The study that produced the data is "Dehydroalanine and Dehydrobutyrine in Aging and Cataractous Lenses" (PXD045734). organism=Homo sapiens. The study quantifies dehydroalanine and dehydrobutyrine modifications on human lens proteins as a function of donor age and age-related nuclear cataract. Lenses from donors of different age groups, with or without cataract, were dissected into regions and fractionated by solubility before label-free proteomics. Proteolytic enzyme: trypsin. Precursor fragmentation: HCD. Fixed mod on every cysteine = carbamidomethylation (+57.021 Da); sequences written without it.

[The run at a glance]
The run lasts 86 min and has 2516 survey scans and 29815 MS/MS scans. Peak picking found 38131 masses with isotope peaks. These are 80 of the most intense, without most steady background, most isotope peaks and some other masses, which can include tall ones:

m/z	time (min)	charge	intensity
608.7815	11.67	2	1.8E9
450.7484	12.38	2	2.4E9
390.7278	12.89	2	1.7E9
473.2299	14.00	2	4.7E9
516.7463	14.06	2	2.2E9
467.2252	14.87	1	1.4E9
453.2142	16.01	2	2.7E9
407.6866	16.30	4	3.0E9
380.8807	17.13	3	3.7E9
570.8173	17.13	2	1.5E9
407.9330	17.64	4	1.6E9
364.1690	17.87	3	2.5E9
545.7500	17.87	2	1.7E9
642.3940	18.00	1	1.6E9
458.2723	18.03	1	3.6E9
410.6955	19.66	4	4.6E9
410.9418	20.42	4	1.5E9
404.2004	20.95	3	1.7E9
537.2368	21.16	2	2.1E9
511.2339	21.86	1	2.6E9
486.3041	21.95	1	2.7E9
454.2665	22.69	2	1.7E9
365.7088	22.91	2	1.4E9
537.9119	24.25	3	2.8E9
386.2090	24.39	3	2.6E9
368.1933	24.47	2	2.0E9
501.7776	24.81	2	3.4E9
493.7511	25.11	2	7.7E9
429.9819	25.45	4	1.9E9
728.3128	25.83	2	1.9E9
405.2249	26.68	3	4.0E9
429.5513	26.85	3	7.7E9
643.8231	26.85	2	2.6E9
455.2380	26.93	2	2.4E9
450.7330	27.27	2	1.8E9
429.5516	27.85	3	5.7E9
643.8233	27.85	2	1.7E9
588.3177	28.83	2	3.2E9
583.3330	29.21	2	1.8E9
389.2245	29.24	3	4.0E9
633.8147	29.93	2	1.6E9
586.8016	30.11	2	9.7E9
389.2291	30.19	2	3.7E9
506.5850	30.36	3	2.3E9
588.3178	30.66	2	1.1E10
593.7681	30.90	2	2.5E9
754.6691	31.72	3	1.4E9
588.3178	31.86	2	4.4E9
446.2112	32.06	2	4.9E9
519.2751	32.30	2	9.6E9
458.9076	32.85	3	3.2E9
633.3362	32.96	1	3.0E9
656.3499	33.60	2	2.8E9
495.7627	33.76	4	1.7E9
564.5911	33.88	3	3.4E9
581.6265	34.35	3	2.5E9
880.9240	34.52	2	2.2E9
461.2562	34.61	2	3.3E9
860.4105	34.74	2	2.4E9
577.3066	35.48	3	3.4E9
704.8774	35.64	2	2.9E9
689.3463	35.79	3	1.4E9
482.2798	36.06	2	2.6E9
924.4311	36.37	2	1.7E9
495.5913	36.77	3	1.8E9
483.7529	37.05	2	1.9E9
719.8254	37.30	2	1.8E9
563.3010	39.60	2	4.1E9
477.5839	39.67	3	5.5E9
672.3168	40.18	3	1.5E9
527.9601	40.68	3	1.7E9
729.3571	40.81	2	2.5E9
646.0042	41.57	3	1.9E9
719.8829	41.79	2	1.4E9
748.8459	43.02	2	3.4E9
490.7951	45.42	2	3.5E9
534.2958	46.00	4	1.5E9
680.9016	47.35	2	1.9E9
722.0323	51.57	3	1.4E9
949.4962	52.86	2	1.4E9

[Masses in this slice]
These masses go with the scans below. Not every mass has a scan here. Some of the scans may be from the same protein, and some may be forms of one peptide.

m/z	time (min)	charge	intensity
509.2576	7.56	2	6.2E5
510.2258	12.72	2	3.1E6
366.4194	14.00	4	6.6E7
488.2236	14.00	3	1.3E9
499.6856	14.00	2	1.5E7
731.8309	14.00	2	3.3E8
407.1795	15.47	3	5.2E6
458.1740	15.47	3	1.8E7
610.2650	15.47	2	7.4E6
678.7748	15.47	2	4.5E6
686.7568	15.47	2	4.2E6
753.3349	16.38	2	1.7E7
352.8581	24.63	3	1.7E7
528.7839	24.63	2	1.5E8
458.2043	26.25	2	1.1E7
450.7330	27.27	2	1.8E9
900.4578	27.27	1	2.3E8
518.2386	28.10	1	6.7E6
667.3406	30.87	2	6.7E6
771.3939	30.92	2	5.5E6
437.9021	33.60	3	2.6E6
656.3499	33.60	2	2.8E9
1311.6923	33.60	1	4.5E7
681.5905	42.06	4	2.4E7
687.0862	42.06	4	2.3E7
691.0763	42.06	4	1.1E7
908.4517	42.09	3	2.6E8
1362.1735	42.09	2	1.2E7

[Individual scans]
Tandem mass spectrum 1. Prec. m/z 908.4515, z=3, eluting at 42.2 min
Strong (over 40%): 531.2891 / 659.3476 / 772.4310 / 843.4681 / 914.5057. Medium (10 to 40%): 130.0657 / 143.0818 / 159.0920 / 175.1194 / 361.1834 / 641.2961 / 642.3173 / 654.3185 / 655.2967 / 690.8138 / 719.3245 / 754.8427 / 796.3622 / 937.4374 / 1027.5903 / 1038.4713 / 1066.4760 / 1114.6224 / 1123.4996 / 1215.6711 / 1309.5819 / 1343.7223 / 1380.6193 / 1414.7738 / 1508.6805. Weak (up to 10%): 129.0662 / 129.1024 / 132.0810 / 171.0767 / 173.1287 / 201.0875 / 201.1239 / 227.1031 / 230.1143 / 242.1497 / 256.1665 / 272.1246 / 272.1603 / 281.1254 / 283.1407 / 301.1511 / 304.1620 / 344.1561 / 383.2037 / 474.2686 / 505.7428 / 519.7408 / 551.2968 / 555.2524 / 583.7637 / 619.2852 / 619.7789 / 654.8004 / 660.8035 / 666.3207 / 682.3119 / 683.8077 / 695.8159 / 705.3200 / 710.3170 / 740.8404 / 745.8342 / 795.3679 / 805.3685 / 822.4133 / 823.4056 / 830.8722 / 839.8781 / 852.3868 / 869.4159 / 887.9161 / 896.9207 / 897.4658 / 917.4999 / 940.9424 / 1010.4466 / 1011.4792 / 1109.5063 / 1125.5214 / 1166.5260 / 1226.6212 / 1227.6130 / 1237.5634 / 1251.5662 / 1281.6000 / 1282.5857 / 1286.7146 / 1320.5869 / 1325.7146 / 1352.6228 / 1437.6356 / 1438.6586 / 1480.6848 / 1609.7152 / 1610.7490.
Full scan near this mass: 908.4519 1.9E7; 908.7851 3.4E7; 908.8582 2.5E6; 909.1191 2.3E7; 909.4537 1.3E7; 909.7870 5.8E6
Candidates: {"AAEPERPADEGWAGATSLAALQGLGER": 0.99}
Peak identities:
- y9, 914.5057
- y8, 843.4681
- y5, 531.2891
- y7, 772.4310
- y6, 659.3476
- W immonium, 159.0920
- y11, 1114.6224
- y12, 1215.6711
- y10, 1027.5903
- y3, 361.1834
- y14, 1343.7223
- b11, 1123.4996
- b13, 1380.6193
- b14^2, 719.3245
- b12, 1309.5819
- y1, 175.1194
- b15^2, 754.8427
- b12^2, 655.2967
- b9, 937.4374
- b13^2, 690.8138
- y6-17, 642.3173
- b6, 654.3185
- b2, 143.0818
- b16-18^2, 796.3622
- b15, 1508.6805
- b10, 1066.4760
- y15, 1414.7738
- b14, 1437.6356
- b17-18^2, 839.8781
- int(PER), 383.2037
- int(PERPAD), 666.3207
- a13, 1352.6228
- b8, 822.4133
- y4, 474.2686
- b16^2, 805.3685
- y13, 1286.7146
- b3, 272.1246
- y14-18, 1325.7146
- int(GAT), 230.1143
- int(SL), 201.1239
- y2, 304.1620
- b14-18^2, 710.3170
- int(EP), 227.1031
- y24^2, 1226.6212
- a15, 1480.6848
- int(SL-28), 173.1287
- int(AE), 201.0875
- b19^2, 940.9424
- int(AGAT), 301.1511
- int(PERPA), 551.2968
- b15-18^2, 745.8342
- int(SLA), 272.1603
- b16, 1609.7152
- int(LQ), 242.1497
- y3-17, 344.1561
- int(LAA), 256.1665
- int(AG), 129.0662

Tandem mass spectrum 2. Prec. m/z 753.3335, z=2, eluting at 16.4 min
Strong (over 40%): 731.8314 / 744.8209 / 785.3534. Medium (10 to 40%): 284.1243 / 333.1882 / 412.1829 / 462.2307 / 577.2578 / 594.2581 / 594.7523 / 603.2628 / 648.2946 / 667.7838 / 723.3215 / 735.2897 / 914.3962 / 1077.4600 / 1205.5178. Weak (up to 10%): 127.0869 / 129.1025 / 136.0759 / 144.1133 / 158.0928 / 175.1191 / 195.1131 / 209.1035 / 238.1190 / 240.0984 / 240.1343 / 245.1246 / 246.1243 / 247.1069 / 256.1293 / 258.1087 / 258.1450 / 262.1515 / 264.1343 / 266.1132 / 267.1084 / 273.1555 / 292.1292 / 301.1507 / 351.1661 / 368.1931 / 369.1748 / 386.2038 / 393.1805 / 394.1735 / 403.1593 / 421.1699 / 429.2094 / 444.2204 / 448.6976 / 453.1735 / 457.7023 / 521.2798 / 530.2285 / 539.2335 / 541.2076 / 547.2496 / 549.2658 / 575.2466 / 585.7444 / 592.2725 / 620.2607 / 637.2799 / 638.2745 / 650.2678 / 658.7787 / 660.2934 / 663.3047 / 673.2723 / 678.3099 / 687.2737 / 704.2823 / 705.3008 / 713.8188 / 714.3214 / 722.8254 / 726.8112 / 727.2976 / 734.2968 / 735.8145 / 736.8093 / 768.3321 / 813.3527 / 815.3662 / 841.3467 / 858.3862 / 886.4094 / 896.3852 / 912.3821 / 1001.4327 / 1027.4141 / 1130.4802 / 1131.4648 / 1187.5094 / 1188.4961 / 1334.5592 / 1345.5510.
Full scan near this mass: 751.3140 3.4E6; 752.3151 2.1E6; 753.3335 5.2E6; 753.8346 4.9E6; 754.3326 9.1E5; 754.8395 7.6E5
Candidates: {"(carb)-KEQYEHADEASR": 0.50, "K(carb)EQYEHADEASR": 0.40}
Peak identities (first sequence):
- y7, 785.3534
- precursor-17^2, 744.8209
- y6, 648.2946
- y8, 914.3962
- y9, 1077.4600
- y4, 462.2307
- y10-17^2, 594.7523
- y5, 577.2578
- y10, 1205.5178
- y10-18^2, 594.2581
- y3, 333.1882
- y10^2, 603.2628
- y11^2, 667.7838
- b3-17, 412.1829
- b2-17, 284.1243
- y1, 175.1191
- y11, 1334.5592
- y7^2, 393.1805
- y11-18^2, 658.7787
- y10-17, 1188.4961
- b2, 301.1507
- y9^2, 539.2335
- y8-18, 896.3852
- b3, 429.2094
- y2, 262.1515
- a1, 144.1133
- int(EQY), 421.1699
- int(EQ), 258.1087
- y10-18, 1187.5094
- int(EQY-18), 403.1593
- int(QY-28), 264.1343
- int(QY), 292.1292
- b4, 592.2725
- b6-17, 841.3467
- b4-17, 575.2466
- b5-17, 704.2823
- y4-18, 444.2204
- y7-17, 768.3321
- b8-17, 1027.4141
- Y immonium, 136.0759
- y1-17, 158.0928
- y8^2, 457.7023
- y2-17, 245.1246
- int(EQ-18), 240.0984
- a2, 273.1555
- y8-18^2, 448.6976
- int(EHAD), 453.1735
- int(HA), 209.1035
- int(EH), 267.1084
- y9-18^2, 530.2285
- b7-17, 912.3821

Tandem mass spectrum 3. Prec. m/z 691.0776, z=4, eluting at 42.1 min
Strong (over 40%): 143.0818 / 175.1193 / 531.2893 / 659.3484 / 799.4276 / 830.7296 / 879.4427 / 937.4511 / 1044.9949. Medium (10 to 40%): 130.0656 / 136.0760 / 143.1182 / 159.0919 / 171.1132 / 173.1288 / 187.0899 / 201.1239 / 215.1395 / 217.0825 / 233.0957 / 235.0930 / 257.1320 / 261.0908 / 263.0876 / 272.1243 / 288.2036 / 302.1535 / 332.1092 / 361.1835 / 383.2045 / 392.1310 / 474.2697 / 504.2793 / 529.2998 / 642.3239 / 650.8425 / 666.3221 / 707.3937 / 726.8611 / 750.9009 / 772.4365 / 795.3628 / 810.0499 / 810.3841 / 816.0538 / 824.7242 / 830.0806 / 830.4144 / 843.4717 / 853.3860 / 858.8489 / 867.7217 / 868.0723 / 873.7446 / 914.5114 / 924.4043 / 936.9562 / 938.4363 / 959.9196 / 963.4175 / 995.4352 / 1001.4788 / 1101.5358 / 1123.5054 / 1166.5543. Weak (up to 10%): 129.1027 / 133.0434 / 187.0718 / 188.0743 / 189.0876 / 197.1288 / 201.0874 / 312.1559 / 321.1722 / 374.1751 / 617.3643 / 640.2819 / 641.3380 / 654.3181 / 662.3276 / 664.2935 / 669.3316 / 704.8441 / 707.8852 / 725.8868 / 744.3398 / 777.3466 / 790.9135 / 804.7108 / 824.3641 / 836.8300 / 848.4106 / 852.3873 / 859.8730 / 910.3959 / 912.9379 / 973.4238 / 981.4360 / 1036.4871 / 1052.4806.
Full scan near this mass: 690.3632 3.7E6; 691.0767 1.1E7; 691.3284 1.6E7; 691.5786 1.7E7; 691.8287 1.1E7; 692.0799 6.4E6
Candidates: no peptide assigned

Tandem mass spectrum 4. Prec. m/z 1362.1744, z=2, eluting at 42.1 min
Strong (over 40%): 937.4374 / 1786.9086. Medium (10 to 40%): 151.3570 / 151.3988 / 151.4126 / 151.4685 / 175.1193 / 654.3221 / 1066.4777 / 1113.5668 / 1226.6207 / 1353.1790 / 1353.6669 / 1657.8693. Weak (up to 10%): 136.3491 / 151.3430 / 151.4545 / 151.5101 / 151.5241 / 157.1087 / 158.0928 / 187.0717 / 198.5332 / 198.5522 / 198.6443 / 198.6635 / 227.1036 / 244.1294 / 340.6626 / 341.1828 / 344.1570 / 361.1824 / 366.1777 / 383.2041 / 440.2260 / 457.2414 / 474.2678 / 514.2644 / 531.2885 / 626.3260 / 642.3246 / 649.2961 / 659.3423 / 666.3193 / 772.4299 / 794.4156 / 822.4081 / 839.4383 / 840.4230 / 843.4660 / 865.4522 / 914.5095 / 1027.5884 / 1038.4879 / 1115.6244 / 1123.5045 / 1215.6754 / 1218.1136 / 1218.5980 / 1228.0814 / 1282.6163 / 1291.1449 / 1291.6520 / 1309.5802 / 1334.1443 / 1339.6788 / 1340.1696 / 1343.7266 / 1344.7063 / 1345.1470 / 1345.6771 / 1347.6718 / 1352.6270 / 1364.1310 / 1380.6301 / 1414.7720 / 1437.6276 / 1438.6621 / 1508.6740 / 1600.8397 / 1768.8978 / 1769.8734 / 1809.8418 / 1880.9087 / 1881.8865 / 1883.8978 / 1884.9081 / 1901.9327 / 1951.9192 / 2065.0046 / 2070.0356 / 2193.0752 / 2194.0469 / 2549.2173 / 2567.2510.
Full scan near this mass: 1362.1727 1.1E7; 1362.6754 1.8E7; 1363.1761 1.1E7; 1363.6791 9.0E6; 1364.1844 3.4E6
Same neutral mass as scan 1, in a different charge state and at about the same time. The peaks in common include scan 1's y7, y8, y9, y10, y12, y14, y15 and y24^2.
Candidates: {"AAEPERPADEGWAGATSLAALQGLGER": 0.99}
Peak identities:
- b9, 937.4374
- y18, 1786.9086
- y24^2, 1226.6207
- precursor-17^2, 1353.6669
- y1, 175.1193
- y17, 1657.8693
- b6, 654.3221
- y22^2, 1113.5668
- b10, 1066.4777
- precursor-18^2, 1353.1790
- y21, 2070.0356
- y5, 531.2885
- int(PERPAD), 666.3193
- y14, 1343.7266
- y15, 1414.7720
- b8, 822.4081
- y19, 1901.9327
- b26, 2549.2173
- y18-17, 1769.8734
- y8, 843.4660
- y9, 914.5095
- y3, 361.1824
- y6, 659.3423
- y18-18, 1768.8978
- y19-17, 1884.9081
- y5-17, 514.2644
- y24-17^2, 1218.1136
- int(EP), 227.1036
- y7, 772.4299
- y12, 1215.6754
- b13, 1380.6301
- y25^2+i, 1291.6520
- int(RPAD), 440.2260
- b12, 1309.5802
- b18, 1809.8418
- y6-17, 642.3246
- a8, 794.4156
- b21, 2065.0046
- y3-17, 344.1570
- y10, 1027.5884
- b20, 1951.9192
- a6, 626.3260
- y16, 1600.8397
- int(PER), 383.2041
- a10, 1038.4879
- y25-17^2, 1282.6163
- y4, 474.2678
- b22, 2193.0752
- b11, 1123.5045
- y19-18, 1883.8978
- a13, 1352.6270
- y1-18, 157.1087
- a3, 244.1294
- b15, 1508.6740
- y4-17, 457.2414
- b14, 1437.6276
- y1-17, 158.0928
- int(AD), 187.0717
- y25^2, 1291.1449

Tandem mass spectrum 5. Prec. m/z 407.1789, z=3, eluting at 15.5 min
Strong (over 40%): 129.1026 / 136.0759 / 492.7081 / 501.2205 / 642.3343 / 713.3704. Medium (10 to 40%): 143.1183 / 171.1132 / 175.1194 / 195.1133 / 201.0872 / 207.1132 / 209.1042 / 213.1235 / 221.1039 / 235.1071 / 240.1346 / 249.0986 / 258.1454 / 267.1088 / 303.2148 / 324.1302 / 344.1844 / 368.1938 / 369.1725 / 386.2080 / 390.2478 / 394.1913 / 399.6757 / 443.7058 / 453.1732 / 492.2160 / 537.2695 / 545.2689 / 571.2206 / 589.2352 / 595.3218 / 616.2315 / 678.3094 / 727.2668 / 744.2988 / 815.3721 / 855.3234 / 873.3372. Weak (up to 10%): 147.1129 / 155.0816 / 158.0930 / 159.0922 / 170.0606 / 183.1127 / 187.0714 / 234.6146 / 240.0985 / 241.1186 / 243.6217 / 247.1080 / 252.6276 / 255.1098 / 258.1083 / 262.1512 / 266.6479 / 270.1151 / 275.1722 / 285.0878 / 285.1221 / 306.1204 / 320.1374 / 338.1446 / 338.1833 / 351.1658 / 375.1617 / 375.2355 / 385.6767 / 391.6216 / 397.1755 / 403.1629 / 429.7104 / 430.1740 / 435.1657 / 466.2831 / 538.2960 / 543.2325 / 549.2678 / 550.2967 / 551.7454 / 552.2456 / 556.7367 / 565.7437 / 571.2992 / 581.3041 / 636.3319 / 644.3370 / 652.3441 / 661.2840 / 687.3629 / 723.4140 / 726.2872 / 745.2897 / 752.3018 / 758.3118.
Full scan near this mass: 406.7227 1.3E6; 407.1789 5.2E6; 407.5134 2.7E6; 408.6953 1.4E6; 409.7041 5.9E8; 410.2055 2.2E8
Candidates: {"KEQYEHADEA": 0.99}
Peak identities:
- b8^2, 501.2205
- Y immonium, 136.0759
- b8-17^2, 492.7081
- b5, 678.3094
- b2-18, 240.1346
- int(HAD), 324.1302
- b6-17^2, 399.6757
- b2, 258.1454
- int(EHAD), 453.1732
- b3, 386.2080
- b7^2, 443.7058
- b6, 815.3721
- b3-17, 369.1725
- b8-18^2, 492.2160
- y2-18, 201.0872
- b3-18, 368.1938
- b5-17, 661.2840
- b2-17, 241.1186
- b9^2, 565.7437
- int(EHA-18), 320.1374
- int(EHA), 338.1446
- b4, 549.2678
- b9-18^2, 556.7367
- int(YEH), 430.1740

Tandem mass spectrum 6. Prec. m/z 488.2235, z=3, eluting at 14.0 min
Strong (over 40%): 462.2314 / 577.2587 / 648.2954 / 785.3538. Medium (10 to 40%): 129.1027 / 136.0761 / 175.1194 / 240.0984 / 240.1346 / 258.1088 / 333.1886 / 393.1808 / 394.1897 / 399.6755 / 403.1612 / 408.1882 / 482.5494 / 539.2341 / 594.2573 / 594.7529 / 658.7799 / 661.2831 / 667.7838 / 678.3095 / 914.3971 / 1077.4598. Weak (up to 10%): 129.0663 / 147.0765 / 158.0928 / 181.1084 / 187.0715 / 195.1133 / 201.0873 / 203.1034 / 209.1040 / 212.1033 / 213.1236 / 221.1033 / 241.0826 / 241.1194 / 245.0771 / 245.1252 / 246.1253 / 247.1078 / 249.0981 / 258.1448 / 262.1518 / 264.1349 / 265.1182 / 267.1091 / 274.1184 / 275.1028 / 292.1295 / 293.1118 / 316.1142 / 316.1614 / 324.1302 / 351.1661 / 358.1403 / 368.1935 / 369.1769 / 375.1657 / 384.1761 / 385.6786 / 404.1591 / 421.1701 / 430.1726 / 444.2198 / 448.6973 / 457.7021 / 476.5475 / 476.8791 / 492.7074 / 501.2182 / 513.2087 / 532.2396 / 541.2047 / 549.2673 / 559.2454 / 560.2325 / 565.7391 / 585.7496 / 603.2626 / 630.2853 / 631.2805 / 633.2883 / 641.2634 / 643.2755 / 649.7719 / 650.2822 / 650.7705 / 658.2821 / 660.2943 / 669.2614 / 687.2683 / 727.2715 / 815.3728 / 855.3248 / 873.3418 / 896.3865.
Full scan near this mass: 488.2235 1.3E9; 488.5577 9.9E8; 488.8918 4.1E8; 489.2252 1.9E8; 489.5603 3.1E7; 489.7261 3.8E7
Relative to scan 5, the neutral mass is about 243.13 Da heavier. The peaks in common include scan 5's b2, b4, b5, b6, b8^2 and b9^2.
Candidates: {"KEQYEHADEASR": 0.99}
Peak identities:
- y6, 648.2954
- y5, 577.2587
- y4, 462.2314
- y7, 785.3538
- y7^2, 393.1808
- y10-17^2, 594.7529
- y3, 333.1886
- y11-18^2, 658.7799
- b6^2, 408.1882
- b5, 678.3095
- precursor-17^3, 482.5494
- y11^2, 667.7838
- y8, 914.3971
- y1, 175.1194
- y10-18^2, 594.2573
- int(EQ), 258.1088
- y9, 1077.4598
- Y immonium, 136.0761
- b5-17, 661.2831
- y9^2, 539.2341
- b6-17^2, 399.6755
- int(EQ-18), 240.0984
- b2-18, 240.1346
- int(EQY-18), 403.1612
- b3-17, 369.1769
- y2-17, 245.1252
- y4-18, 444.2198
- y1-17, 158.0928
- y2, 262.1518
- int(EQY), 421.1701
- int(HA), 209.1040
- y8-18^2, 448.6973
- int(EH), 267.1091
- b2-17, 241.1194
- y10^2, 603.2626
- y5-17, 560.2325
- y8^2, 457.7021
- int(YE), 293.1118
- int(EH-18), 249.0981
- y8-18, 896.3865
- b5-18, 660.2943
- int(ADE), 316.1142
- b8^2, 501.2182
- y6-18, 630.2853
- int(QY-28), 264.1349
- int(QY), 292.1295
- y3-17, 316.1614
- b8-17^2, 492.7074
- b2, 258.1448
- b4-17, 532.2396
- int(YEH), 430.1726
- y7-18^2, 384.1761
- b4, 549.2673
- b6, 815.3728
- y5-18, 559.2454
- int(EA), 201.0873
- int(DE), 245.0771
- b9^2, 565.7391
- int(YE-18), 275.1028
- int(AD), 187.0715
- int(HAD), 324.1302
- b3-18, 368.1935
- int(YE-28), 265.1182
- int(HA-28), 181.1084

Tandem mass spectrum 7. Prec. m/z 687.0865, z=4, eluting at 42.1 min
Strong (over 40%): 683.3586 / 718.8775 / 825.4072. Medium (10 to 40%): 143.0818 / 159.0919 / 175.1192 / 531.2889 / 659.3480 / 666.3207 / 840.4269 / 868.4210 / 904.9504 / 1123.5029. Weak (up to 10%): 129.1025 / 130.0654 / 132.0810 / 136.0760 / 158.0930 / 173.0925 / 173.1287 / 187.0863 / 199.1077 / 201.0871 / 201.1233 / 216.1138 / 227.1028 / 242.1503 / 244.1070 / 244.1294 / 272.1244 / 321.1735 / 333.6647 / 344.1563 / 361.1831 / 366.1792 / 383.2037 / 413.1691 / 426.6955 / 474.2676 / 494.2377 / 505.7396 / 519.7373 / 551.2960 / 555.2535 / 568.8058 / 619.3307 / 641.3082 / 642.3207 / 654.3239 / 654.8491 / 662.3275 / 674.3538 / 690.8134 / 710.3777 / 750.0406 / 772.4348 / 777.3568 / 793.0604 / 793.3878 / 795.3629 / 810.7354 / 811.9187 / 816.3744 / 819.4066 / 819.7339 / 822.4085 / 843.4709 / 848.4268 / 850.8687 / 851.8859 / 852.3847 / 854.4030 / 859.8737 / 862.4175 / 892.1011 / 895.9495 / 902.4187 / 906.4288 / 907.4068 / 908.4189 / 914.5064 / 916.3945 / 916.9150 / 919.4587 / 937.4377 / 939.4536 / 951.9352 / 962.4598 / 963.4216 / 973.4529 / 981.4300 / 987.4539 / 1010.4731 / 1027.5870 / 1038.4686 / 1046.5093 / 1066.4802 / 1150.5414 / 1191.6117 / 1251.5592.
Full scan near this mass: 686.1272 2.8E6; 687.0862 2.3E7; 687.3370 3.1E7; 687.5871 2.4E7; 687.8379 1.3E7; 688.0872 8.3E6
Candidates: not identified

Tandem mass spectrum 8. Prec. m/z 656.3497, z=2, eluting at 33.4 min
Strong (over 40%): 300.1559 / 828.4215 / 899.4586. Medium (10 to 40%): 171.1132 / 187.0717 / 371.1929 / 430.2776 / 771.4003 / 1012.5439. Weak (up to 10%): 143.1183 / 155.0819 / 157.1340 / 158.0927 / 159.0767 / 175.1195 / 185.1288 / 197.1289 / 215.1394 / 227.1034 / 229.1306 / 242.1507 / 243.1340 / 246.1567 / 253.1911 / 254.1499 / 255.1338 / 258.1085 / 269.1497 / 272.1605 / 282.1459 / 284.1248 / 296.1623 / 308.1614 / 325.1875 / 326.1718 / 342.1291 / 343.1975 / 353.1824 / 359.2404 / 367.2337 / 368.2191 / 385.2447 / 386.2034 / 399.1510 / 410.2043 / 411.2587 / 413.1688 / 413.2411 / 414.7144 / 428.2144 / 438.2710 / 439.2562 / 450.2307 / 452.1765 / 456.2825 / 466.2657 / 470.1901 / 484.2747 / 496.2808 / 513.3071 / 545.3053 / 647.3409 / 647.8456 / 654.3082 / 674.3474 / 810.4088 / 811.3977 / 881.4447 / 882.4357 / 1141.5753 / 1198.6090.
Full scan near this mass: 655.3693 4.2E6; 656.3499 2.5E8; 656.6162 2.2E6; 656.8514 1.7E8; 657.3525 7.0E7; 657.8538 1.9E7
Candidates: {"LGELAGPEDALAR": 0.99}
Peak identities:
- y8, 828.4215
- y9, 899.4586
- b3, 300.1559
- y7, 771.4003
- y4, 430.2776
- b2, 171.1132
- y10, 1012.5439
- int(GELA), 371.1929
- int(GE), 187.0717
- int(EL), 243.1340
- y5, 545.3053
- y12, 1198.6090
- a3, 272.1605
- y1, 175.1195
- b4, 413.2411
- y7^2, 386.2034
- int(LA), 185.1288
- a4, 385.2447
- int(EL-28), 215.1394
- y8-17, 811.3977
- int(LAG), 242.1507
- y3, 359.2404
- a5, 456.2825
- int(LA-28), 157.1340
- y8^2, 414.7144
- y2, 246.1567
- a2, 143.1183
- y6, 674.3474
- y11, 1141.5753
- b3-18, 282.1459
- y8-18, 810.4088
- b5, 484.2747
- y2-17, 229.1306
- y9^2, 450.2307
- y9-18, 881.4447
- int(PED), 342.1291
- int(PEDA), 413.1688
- b5-18, 466.2657
- int(PE), 227.1034
- y1-17, 158.0927
- int(GPED), 399.1510
- int(GPE), 284.1248
- precursor-18^2+i, 647.8456
- int(GP), 155.0819
- int(GE-28), 159.0767
- precursor-18^2, 647.3409

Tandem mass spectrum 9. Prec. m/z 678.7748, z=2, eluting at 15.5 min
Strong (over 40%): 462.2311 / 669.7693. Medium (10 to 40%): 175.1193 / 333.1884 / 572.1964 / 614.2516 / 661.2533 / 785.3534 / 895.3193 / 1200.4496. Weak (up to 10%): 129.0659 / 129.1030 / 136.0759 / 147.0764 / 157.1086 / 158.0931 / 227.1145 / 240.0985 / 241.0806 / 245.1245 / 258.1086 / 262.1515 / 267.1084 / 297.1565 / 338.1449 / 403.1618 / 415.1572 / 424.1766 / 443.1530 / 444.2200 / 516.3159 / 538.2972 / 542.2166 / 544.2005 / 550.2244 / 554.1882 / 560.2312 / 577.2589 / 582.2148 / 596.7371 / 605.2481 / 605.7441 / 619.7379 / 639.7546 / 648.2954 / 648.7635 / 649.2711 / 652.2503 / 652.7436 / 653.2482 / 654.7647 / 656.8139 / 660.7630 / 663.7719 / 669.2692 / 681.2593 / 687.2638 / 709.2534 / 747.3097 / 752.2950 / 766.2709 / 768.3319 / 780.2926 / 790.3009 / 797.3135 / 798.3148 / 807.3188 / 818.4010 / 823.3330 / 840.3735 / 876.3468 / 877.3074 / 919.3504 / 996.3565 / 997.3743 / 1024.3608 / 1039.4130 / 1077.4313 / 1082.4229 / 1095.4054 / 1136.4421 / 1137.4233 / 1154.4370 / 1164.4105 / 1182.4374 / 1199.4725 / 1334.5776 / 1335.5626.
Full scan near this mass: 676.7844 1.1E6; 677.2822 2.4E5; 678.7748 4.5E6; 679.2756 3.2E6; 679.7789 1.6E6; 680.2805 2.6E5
Candidates: unassigned

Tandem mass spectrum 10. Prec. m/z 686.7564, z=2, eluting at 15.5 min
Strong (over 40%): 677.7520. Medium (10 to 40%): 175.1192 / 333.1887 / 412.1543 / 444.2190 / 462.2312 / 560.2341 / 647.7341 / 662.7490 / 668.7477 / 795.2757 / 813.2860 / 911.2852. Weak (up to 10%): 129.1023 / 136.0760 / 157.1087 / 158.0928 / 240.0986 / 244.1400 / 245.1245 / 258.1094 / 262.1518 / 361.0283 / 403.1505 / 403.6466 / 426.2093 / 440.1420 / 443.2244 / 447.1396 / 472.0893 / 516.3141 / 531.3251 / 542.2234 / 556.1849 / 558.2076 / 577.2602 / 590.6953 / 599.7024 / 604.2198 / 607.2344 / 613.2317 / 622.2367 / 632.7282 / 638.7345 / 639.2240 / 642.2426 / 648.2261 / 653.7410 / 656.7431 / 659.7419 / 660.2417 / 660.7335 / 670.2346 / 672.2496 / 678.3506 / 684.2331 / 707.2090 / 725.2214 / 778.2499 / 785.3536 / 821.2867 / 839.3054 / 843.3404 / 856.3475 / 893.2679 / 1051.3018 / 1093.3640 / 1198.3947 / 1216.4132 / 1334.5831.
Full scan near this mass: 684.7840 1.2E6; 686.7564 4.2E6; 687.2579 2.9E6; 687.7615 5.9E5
Relative to scan 6, the neutral mass is about 90.15 Da lighter. Shared peaks include that scan's y1, y2, y3, y4, y5 and y7. Moved by the same mass: that scan's b6 to 725.2214 (b5 here).
Candidates: {"EQYEHADEASR, carrying a calcium ion in place of two protons (+37.947 Da) at an undetermined site": 0.90}
Peak identities:
- precursor-18^2, 677.7520
- y4, 462.2312
- y4-18, 444.2190
- y1, 175.1192
- b7, 911.2852
- y3, 333.1887
- y5-17, 560.2341
- b7-18, 893.2679
- b10^2, 599.7024
- y10^2, 622.2367
- y10-18^2, 613.2317
- y9^2, 558.2076
- y7, 785.3536
- b9-18, 1093.3640
- y2, 262.1518
- b7-18^2, 447.1396
- y5, 577.2602
- b2-18, 240.0986
- b2, 258.1094
- b10-18^2, 590.6953
- b5, 725.2214
- y1-18, 157.1087
- y2-18, 244.1400
- b10, 1198.3947
- b9^2, 556.1849
- Y immonium, 136.0760
- b5-18, 707.2090
- y1-17, 158.0928
- b6-18, 778.2499
- y2-17, 245.1245

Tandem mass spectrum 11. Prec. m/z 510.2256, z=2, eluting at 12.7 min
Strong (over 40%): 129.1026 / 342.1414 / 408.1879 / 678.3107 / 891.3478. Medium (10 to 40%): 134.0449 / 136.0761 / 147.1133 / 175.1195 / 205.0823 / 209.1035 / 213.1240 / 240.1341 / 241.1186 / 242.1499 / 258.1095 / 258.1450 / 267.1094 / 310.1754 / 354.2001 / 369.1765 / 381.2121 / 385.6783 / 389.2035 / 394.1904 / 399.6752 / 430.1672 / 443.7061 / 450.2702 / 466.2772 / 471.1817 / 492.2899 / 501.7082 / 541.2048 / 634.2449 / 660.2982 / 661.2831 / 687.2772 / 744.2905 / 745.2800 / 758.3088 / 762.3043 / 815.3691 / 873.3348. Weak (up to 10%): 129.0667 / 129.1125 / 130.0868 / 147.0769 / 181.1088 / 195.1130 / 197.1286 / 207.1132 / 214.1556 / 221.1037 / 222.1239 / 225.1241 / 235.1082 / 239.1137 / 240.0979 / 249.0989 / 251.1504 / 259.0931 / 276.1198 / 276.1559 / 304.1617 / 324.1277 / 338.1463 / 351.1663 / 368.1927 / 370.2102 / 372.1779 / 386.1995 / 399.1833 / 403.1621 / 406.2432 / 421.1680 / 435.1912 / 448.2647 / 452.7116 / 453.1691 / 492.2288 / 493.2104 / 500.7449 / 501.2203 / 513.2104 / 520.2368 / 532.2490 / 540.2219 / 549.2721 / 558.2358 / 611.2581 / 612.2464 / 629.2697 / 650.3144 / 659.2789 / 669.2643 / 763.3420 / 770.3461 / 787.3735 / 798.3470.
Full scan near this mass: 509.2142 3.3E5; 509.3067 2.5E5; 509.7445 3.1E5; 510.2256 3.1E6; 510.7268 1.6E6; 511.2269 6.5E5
Compared with scan 5, the neutral mass is about 200.08 Da lighter. Recurring here: that scan's b2, b3, b4, b5, b6 and b7^2.
Candidates: {"KEQYEHAD": 0.99}
Peak identities:
- b6^2, 408.1879
- y3, 342.1414
- b5, 678.3107
- y7, 891.3478
- b6-17^2, 399.6752
- y2, 205.0823
- b2-18, 240.1341
- y6-17, 745.2800
- precursor-17^2, 501.7082
- b2, 258.1450
- b5-17, 661.2831
- b6, 815.3691
- y5, 634.2449
- b7^2, 443.7061
- int(HA), 209.1035
- y4, 471.1817
- y7-18, 873.3348
- y6, 762.3043
- Y immonium, 136.0761
- int(EH), 267.1094
- y6-18, 744.2905
- y1, 134.0449
- b3-17, 369.1765
- b5-18, 660.2982
- int(EQ), 258.1095
- b2-17, 241.1186
- precursor-18^2, 501.2203
- b4, 549.2721
- a6, 787.3735
- int(EH-18), 249.0989
- b3, 386.1995
- int(EHA), 338.1463
- a5, 650.3144
- y4-18, 453.1691
- int(EQ-18), 240.0979
- int(HA-28), 181.1088
- b6-18^2, 399.1833
- b6-17, 798.3470
- b7-17^2, 435.1912
- int(EH-28), 239.1137
- b3-18, 368.1927
- y3-18, 324.1277

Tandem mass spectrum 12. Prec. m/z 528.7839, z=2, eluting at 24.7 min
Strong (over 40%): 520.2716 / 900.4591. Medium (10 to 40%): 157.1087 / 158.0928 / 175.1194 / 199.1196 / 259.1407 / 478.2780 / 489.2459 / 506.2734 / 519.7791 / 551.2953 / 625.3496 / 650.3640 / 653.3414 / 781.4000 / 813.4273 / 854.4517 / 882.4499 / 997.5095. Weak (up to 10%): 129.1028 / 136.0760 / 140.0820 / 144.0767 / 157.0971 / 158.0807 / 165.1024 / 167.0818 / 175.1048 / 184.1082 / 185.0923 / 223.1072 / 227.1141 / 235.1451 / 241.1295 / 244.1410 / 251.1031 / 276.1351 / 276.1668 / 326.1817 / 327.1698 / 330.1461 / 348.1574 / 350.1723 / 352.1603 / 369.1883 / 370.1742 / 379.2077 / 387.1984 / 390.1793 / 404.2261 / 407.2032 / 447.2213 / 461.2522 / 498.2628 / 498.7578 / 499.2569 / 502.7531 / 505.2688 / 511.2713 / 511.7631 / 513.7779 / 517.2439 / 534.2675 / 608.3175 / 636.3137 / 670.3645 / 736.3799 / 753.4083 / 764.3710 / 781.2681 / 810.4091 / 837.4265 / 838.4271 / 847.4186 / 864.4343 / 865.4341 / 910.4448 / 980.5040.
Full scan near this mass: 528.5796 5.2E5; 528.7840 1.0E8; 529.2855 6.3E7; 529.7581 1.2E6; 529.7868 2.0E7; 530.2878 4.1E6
Candidates: {"RSYVFQTR": 0.99}
Peak identities:
- precursor-17^2, 520.2716
- y7, 900.4591
- y1, 175.1194
- b4, 506.2734
- b5, 653.3414
- b6, 781.4000
- y6, 813.4273
- y1-17, 158.0928
- precursor-18^2, 519.7791
- y2-17, 259.1407
- a4, 478.2780
- y1-18, 157.1087
- a7, 854.4517
- y5, 650.3640
- a5, 625.3496
- b4-17, 489.2459
- y4, 551.2953
- b7, 882.4499
- b2-17, 227.1141
- b5-17, 636.3137
- b3, 407.2032
- a6, 753.4083
- b6-17, 764.3710
- Y immonium, 136.0760
- int(FQ), 276.1351
- y3, 404.2261
- y2, 276.1668
- b3-17, 390.1793
- b2, 244.1410
- y4-17, 534.2675
- y3-17, 387.1984
- int(SY-28), 223.1072
- b7-18, 864.4343
- a3, 379.2077
- int(SY), 251.1031
- int(SYV), 350.1723

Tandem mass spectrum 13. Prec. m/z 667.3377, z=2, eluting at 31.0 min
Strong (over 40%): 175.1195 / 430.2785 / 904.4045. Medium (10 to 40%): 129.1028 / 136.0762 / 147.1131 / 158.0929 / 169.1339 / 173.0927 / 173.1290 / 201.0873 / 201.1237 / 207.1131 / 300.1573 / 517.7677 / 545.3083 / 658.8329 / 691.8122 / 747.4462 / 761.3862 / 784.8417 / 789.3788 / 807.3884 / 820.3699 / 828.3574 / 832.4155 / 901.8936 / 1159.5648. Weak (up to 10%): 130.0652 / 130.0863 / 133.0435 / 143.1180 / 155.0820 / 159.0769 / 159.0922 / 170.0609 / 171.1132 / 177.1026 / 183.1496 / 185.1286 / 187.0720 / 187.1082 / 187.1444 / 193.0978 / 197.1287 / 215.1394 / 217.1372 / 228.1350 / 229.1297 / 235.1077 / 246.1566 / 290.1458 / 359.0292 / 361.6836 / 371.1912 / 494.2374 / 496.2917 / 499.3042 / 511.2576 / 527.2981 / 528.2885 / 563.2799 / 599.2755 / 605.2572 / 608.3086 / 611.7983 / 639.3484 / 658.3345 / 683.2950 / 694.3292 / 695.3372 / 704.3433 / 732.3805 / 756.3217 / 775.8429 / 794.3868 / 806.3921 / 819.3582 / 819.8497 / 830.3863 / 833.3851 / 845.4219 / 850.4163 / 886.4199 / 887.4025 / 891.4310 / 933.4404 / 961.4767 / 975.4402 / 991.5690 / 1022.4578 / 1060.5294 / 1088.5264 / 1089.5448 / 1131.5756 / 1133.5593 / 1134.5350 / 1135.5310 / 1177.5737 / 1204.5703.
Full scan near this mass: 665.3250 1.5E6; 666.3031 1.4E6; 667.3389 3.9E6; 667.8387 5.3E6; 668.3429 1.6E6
Relative to scan 8, this peptide measures about 21.98 Da heavier. Shared peaks include that scan's b2, b3, y1, y2, y4 and y5.
Candidates: {"LGELAGPEDALAR plus a sodium ion in place of a proton (+21.982 Da), site not determined": 0.90}
Peak identities:
- y4, 430.2785
- b9, 904.4045
- y1, 175.1195
- y10^2, 517.7677
- y5, 545.3083
- b8, 789.3788
- y1-17, 158.0929
- precursor-17^2, 658.8329
- a8, 761.3862
- b12, 1159.5648
- b3, 300.1573
- y8-17, 833.3851
- a12, 1131.5756
- precursor-18^2, 658.3345
- b2, 171.1132
- y5-18, 527.2981
- b10, 975.4402
- y2, 246.1566
- y2-17, 229.1297
- int(GELA), 371.1912
- b11, 1088.5264
- a2, 143.1180
- a11, 1060.5294

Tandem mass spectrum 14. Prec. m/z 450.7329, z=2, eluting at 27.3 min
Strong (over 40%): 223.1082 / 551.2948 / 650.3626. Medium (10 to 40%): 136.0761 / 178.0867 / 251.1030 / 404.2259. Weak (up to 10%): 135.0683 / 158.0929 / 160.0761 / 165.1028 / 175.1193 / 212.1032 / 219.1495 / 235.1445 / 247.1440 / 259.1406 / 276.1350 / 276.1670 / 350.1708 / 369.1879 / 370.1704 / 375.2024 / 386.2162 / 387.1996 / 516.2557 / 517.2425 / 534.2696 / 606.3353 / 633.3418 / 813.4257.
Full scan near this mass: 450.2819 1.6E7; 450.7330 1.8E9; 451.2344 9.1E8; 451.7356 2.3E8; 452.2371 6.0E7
Relative to scan 12, this peptide measures about 156.10 Da lighter. The peaks in common include that scan's y1, y2, y3, y4, y5 and y6. Shifted by that mass: scan 12's b3 to 251.1030 (b2 here), b4 to 350.1708 (b3 here).
Candidates: {"SYVFQTR": 0.99}
Peak identities:
- a2, 223.1082
- y5, 650.3626
- y4, 551.2948
- b2, 251.1030
- Y immonium, 136.0761
- y3, 404.2259
- y1, 175.1193
- y2-17, 259.1406
- y2, 276.1670
- int(VF-28), 219.1495
- y3-17, 387.1996
- int(FQ), 276.1350
- y1-17, 158.0929
- y4-17, 534.2696
- y5-17, 633.3418
- int(VF), 247.1440
- y6, 813.4257
- b3, 350.1708
- int(VFQ), 375.2024
- y3-18, 386.2162

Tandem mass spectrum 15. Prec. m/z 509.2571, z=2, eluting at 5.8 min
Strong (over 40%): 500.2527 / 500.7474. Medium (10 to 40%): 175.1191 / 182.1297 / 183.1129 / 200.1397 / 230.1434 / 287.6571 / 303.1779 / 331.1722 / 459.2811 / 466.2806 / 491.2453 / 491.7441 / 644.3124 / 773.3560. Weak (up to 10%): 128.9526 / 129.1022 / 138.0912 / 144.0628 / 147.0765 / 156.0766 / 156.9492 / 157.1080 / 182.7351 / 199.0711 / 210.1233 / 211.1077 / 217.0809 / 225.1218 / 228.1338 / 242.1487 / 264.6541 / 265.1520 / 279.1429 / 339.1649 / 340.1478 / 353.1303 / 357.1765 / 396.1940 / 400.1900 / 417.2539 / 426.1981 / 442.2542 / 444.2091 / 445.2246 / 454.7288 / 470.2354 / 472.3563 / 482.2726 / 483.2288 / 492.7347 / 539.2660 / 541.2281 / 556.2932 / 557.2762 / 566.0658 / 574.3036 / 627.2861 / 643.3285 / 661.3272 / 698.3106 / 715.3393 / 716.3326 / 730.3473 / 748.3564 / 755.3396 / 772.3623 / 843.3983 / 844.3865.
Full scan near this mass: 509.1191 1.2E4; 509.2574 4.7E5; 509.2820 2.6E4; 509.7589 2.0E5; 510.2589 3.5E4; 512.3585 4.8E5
Candidates: {"QVESN(deam)RQR": 0.99}
Peak identities:
- precursor-17^2, 500.7474
- precursor-18^2, 500.2527
- a2, 200.1397
- y1, 175.1191
- y4^2, 287.6571
- y2, 303.1779
- y5-17, 644.3124
- y6-17, 773.3560
- y3, 459.2811
- y5^2, 331.1722
- y6-18, 772.3623
- y4-17, 557.2762
- y7^2, 445.2246
- b2-17, 211.1077
- y4-18, 556.2932
- b2, 228.1338
- y4-17^2, 279.1429
- b2-18, 210.1233
- b5-18, 541.2281
- y4, 574.3036
- b3-18, 339.1649
- y5-18, 643.3285
- y3-17, 442.2542
- b3-17, 340.1478
- b4-18, 426.1981
- b4, 444.2091
- b7, 843.3983
- b6-17, 698.3106
- y5, 661.3272
- int(ES), 217.0809
- b6, 715.3393
- b3, 357.1765
- y1-18, 157.1080
- int(ES-18), 199.0711

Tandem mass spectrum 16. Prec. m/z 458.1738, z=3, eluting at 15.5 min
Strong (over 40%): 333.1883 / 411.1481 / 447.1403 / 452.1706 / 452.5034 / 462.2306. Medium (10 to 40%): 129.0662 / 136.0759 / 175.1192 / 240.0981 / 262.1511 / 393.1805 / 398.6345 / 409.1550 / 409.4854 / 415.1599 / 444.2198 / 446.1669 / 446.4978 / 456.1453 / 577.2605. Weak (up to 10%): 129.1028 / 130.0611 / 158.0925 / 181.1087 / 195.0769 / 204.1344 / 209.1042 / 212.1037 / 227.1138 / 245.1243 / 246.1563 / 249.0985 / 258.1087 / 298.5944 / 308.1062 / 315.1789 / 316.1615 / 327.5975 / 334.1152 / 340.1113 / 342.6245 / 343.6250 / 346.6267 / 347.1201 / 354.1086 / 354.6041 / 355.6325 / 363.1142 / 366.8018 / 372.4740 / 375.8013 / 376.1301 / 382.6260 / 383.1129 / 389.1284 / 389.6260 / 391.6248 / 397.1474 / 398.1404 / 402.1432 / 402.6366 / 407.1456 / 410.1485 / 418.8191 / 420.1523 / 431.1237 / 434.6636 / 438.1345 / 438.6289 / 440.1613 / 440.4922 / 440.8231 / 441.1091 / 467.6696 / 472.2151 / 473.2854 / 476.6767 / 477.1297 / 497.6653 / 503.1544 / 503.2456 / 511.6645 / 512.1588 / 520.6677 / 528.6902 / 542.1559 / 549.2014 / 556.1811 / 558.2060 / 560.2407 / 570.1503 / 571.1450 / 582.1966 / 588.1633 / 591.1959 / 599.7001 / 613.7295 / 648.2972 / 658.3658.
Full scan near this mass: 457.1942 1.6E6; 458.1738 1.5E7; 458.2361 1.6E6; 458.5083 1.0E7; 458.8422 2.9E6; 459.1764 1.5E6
Same neutral mass as scan 10, at another charge and at about the same time. Recurring here: scan 10's b9^2, b10^2, y1, y2, y3, y4, y5 and y9^2.
Candidates: {"EQYEHADEASR with a calcium ion in place of two protons (+37.947 Da) (unlocalised)": 0.90}
Peak identities:
- precursor-17^3, 452.5034
- precursor-18^3, 452.1706
- b7-18^2, 447.1403
- y4, 462.2306
- y3, 333.1883
- y1, 175.1192
- b7^2, 456.1453
- y4-18, 444.2198
- y2, 262.1511
- y7^2, 393.1805
- Y immonium, 136.0759
- y10^3, 415.1599
- y5, 577.2605
- b6^2, 398.6345
- b2-18, 240.0981
- y1-17, 158.0925
- y2-17, 245.1243
- y9^2, 558.2060
- b5-18^2, 354.1086
- y9^3, 372.4740
- b8-18^2, 511.6645
- y6, 648.2972
- b5-17^2, 354.6041
- y8-18^2, 467.6696
- b4-18, 570.1503
- b5^2, 363.1142
- b8-17^2, 512.1588
- int(HA), 209.1042
- b10^2, 599.7001
- b6-18^2, 389.6260
- y8^2, 476.6767
- y3-18, 315.1789
- b8^2, 520.6677
- y9-18^2, 549.2014
- y3-17, 316.1615
- y10-17^2, 613.7295
- b2, 258.1087
- b4, 588.1633
- b10-17^2, 591.1959
- b9^2, 556.1811
- int(HA-28), 181.1087

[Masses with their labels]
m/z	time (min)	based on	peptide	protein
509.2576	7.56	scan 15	QVESN(deam)RQR	BFSP1
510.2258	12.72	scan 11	KEQYEHAD	BFSP1
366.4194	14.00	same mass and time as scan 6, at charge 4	KEQYEHADEASR	BFSP1
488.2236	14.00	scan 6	KEQYEHADEASR	BFSP1
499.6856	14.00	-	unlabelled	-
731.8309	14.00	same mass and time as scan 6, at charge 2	KEQYEHADEASR	BFSP1
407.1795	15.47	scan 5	KEQYEHADEA	BFSP1
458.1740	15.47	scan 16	EQYEHADEASR with a calcium ion in place of two protons (+37.947 Da); the site is not settled	BFSP1
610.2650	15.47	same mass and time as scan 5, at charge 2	KEQYEHADEA	BFSP1
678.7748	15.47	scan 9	unlabelled	-
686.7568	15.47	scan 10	EQYEHADEASR and a calcium ion in place of two protons (+37.947 Da), position not fixed by the fragments	BFSP1
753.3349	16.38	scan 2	(carb)-KEQYEHADEASR (site uncertain)	BFSP1
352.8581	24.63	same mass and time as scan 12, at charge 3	RSYVFQTR	BFSP1
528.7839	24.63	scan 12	RSYVFQTR	BFSP1
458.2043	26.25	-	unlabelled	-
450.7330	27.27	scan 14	SYVFQTR	BFSP1
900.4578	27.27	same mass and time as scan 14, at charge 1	SYVFQTR	BFSP1
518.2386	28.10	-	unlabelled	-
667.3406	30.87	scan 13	LGELAGPEDALAR, carrying a sodium ion in place of a proton (+21.982 Da) at an undetermined site	BFSP1
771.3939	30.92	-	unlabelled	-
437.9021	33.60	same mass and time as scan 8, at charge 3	LGELAGPEDALAR	BFSP1
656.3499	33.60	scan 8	LGELAGPEDALAR	BFSP1
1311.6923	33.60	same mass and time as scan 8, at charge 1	LGELAGPEDALAR	BFSP1
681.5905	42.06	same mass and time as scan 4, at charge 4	AAEPERPADEGWAGATSLAALQGLGER	BFSP1
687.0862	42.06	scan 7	unlabelled	-
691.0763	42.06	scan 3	unlabelled	-
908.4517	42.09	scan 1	AAEPERPADEGWAGATSLAALQGLGER	BFSP1
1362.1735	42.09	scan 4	AAEPERPADEGWAGATSLAALQGLGER	BFSP1

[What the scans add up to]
- Scans 1, 2, 4, 5, 6, 8, 10, 11, 12, 13, 14, 15 and 16: 9 peptides of Filensin (BFSP1, Q12934). These scans cover residues 4-50 and 78-98 of its 665 residues.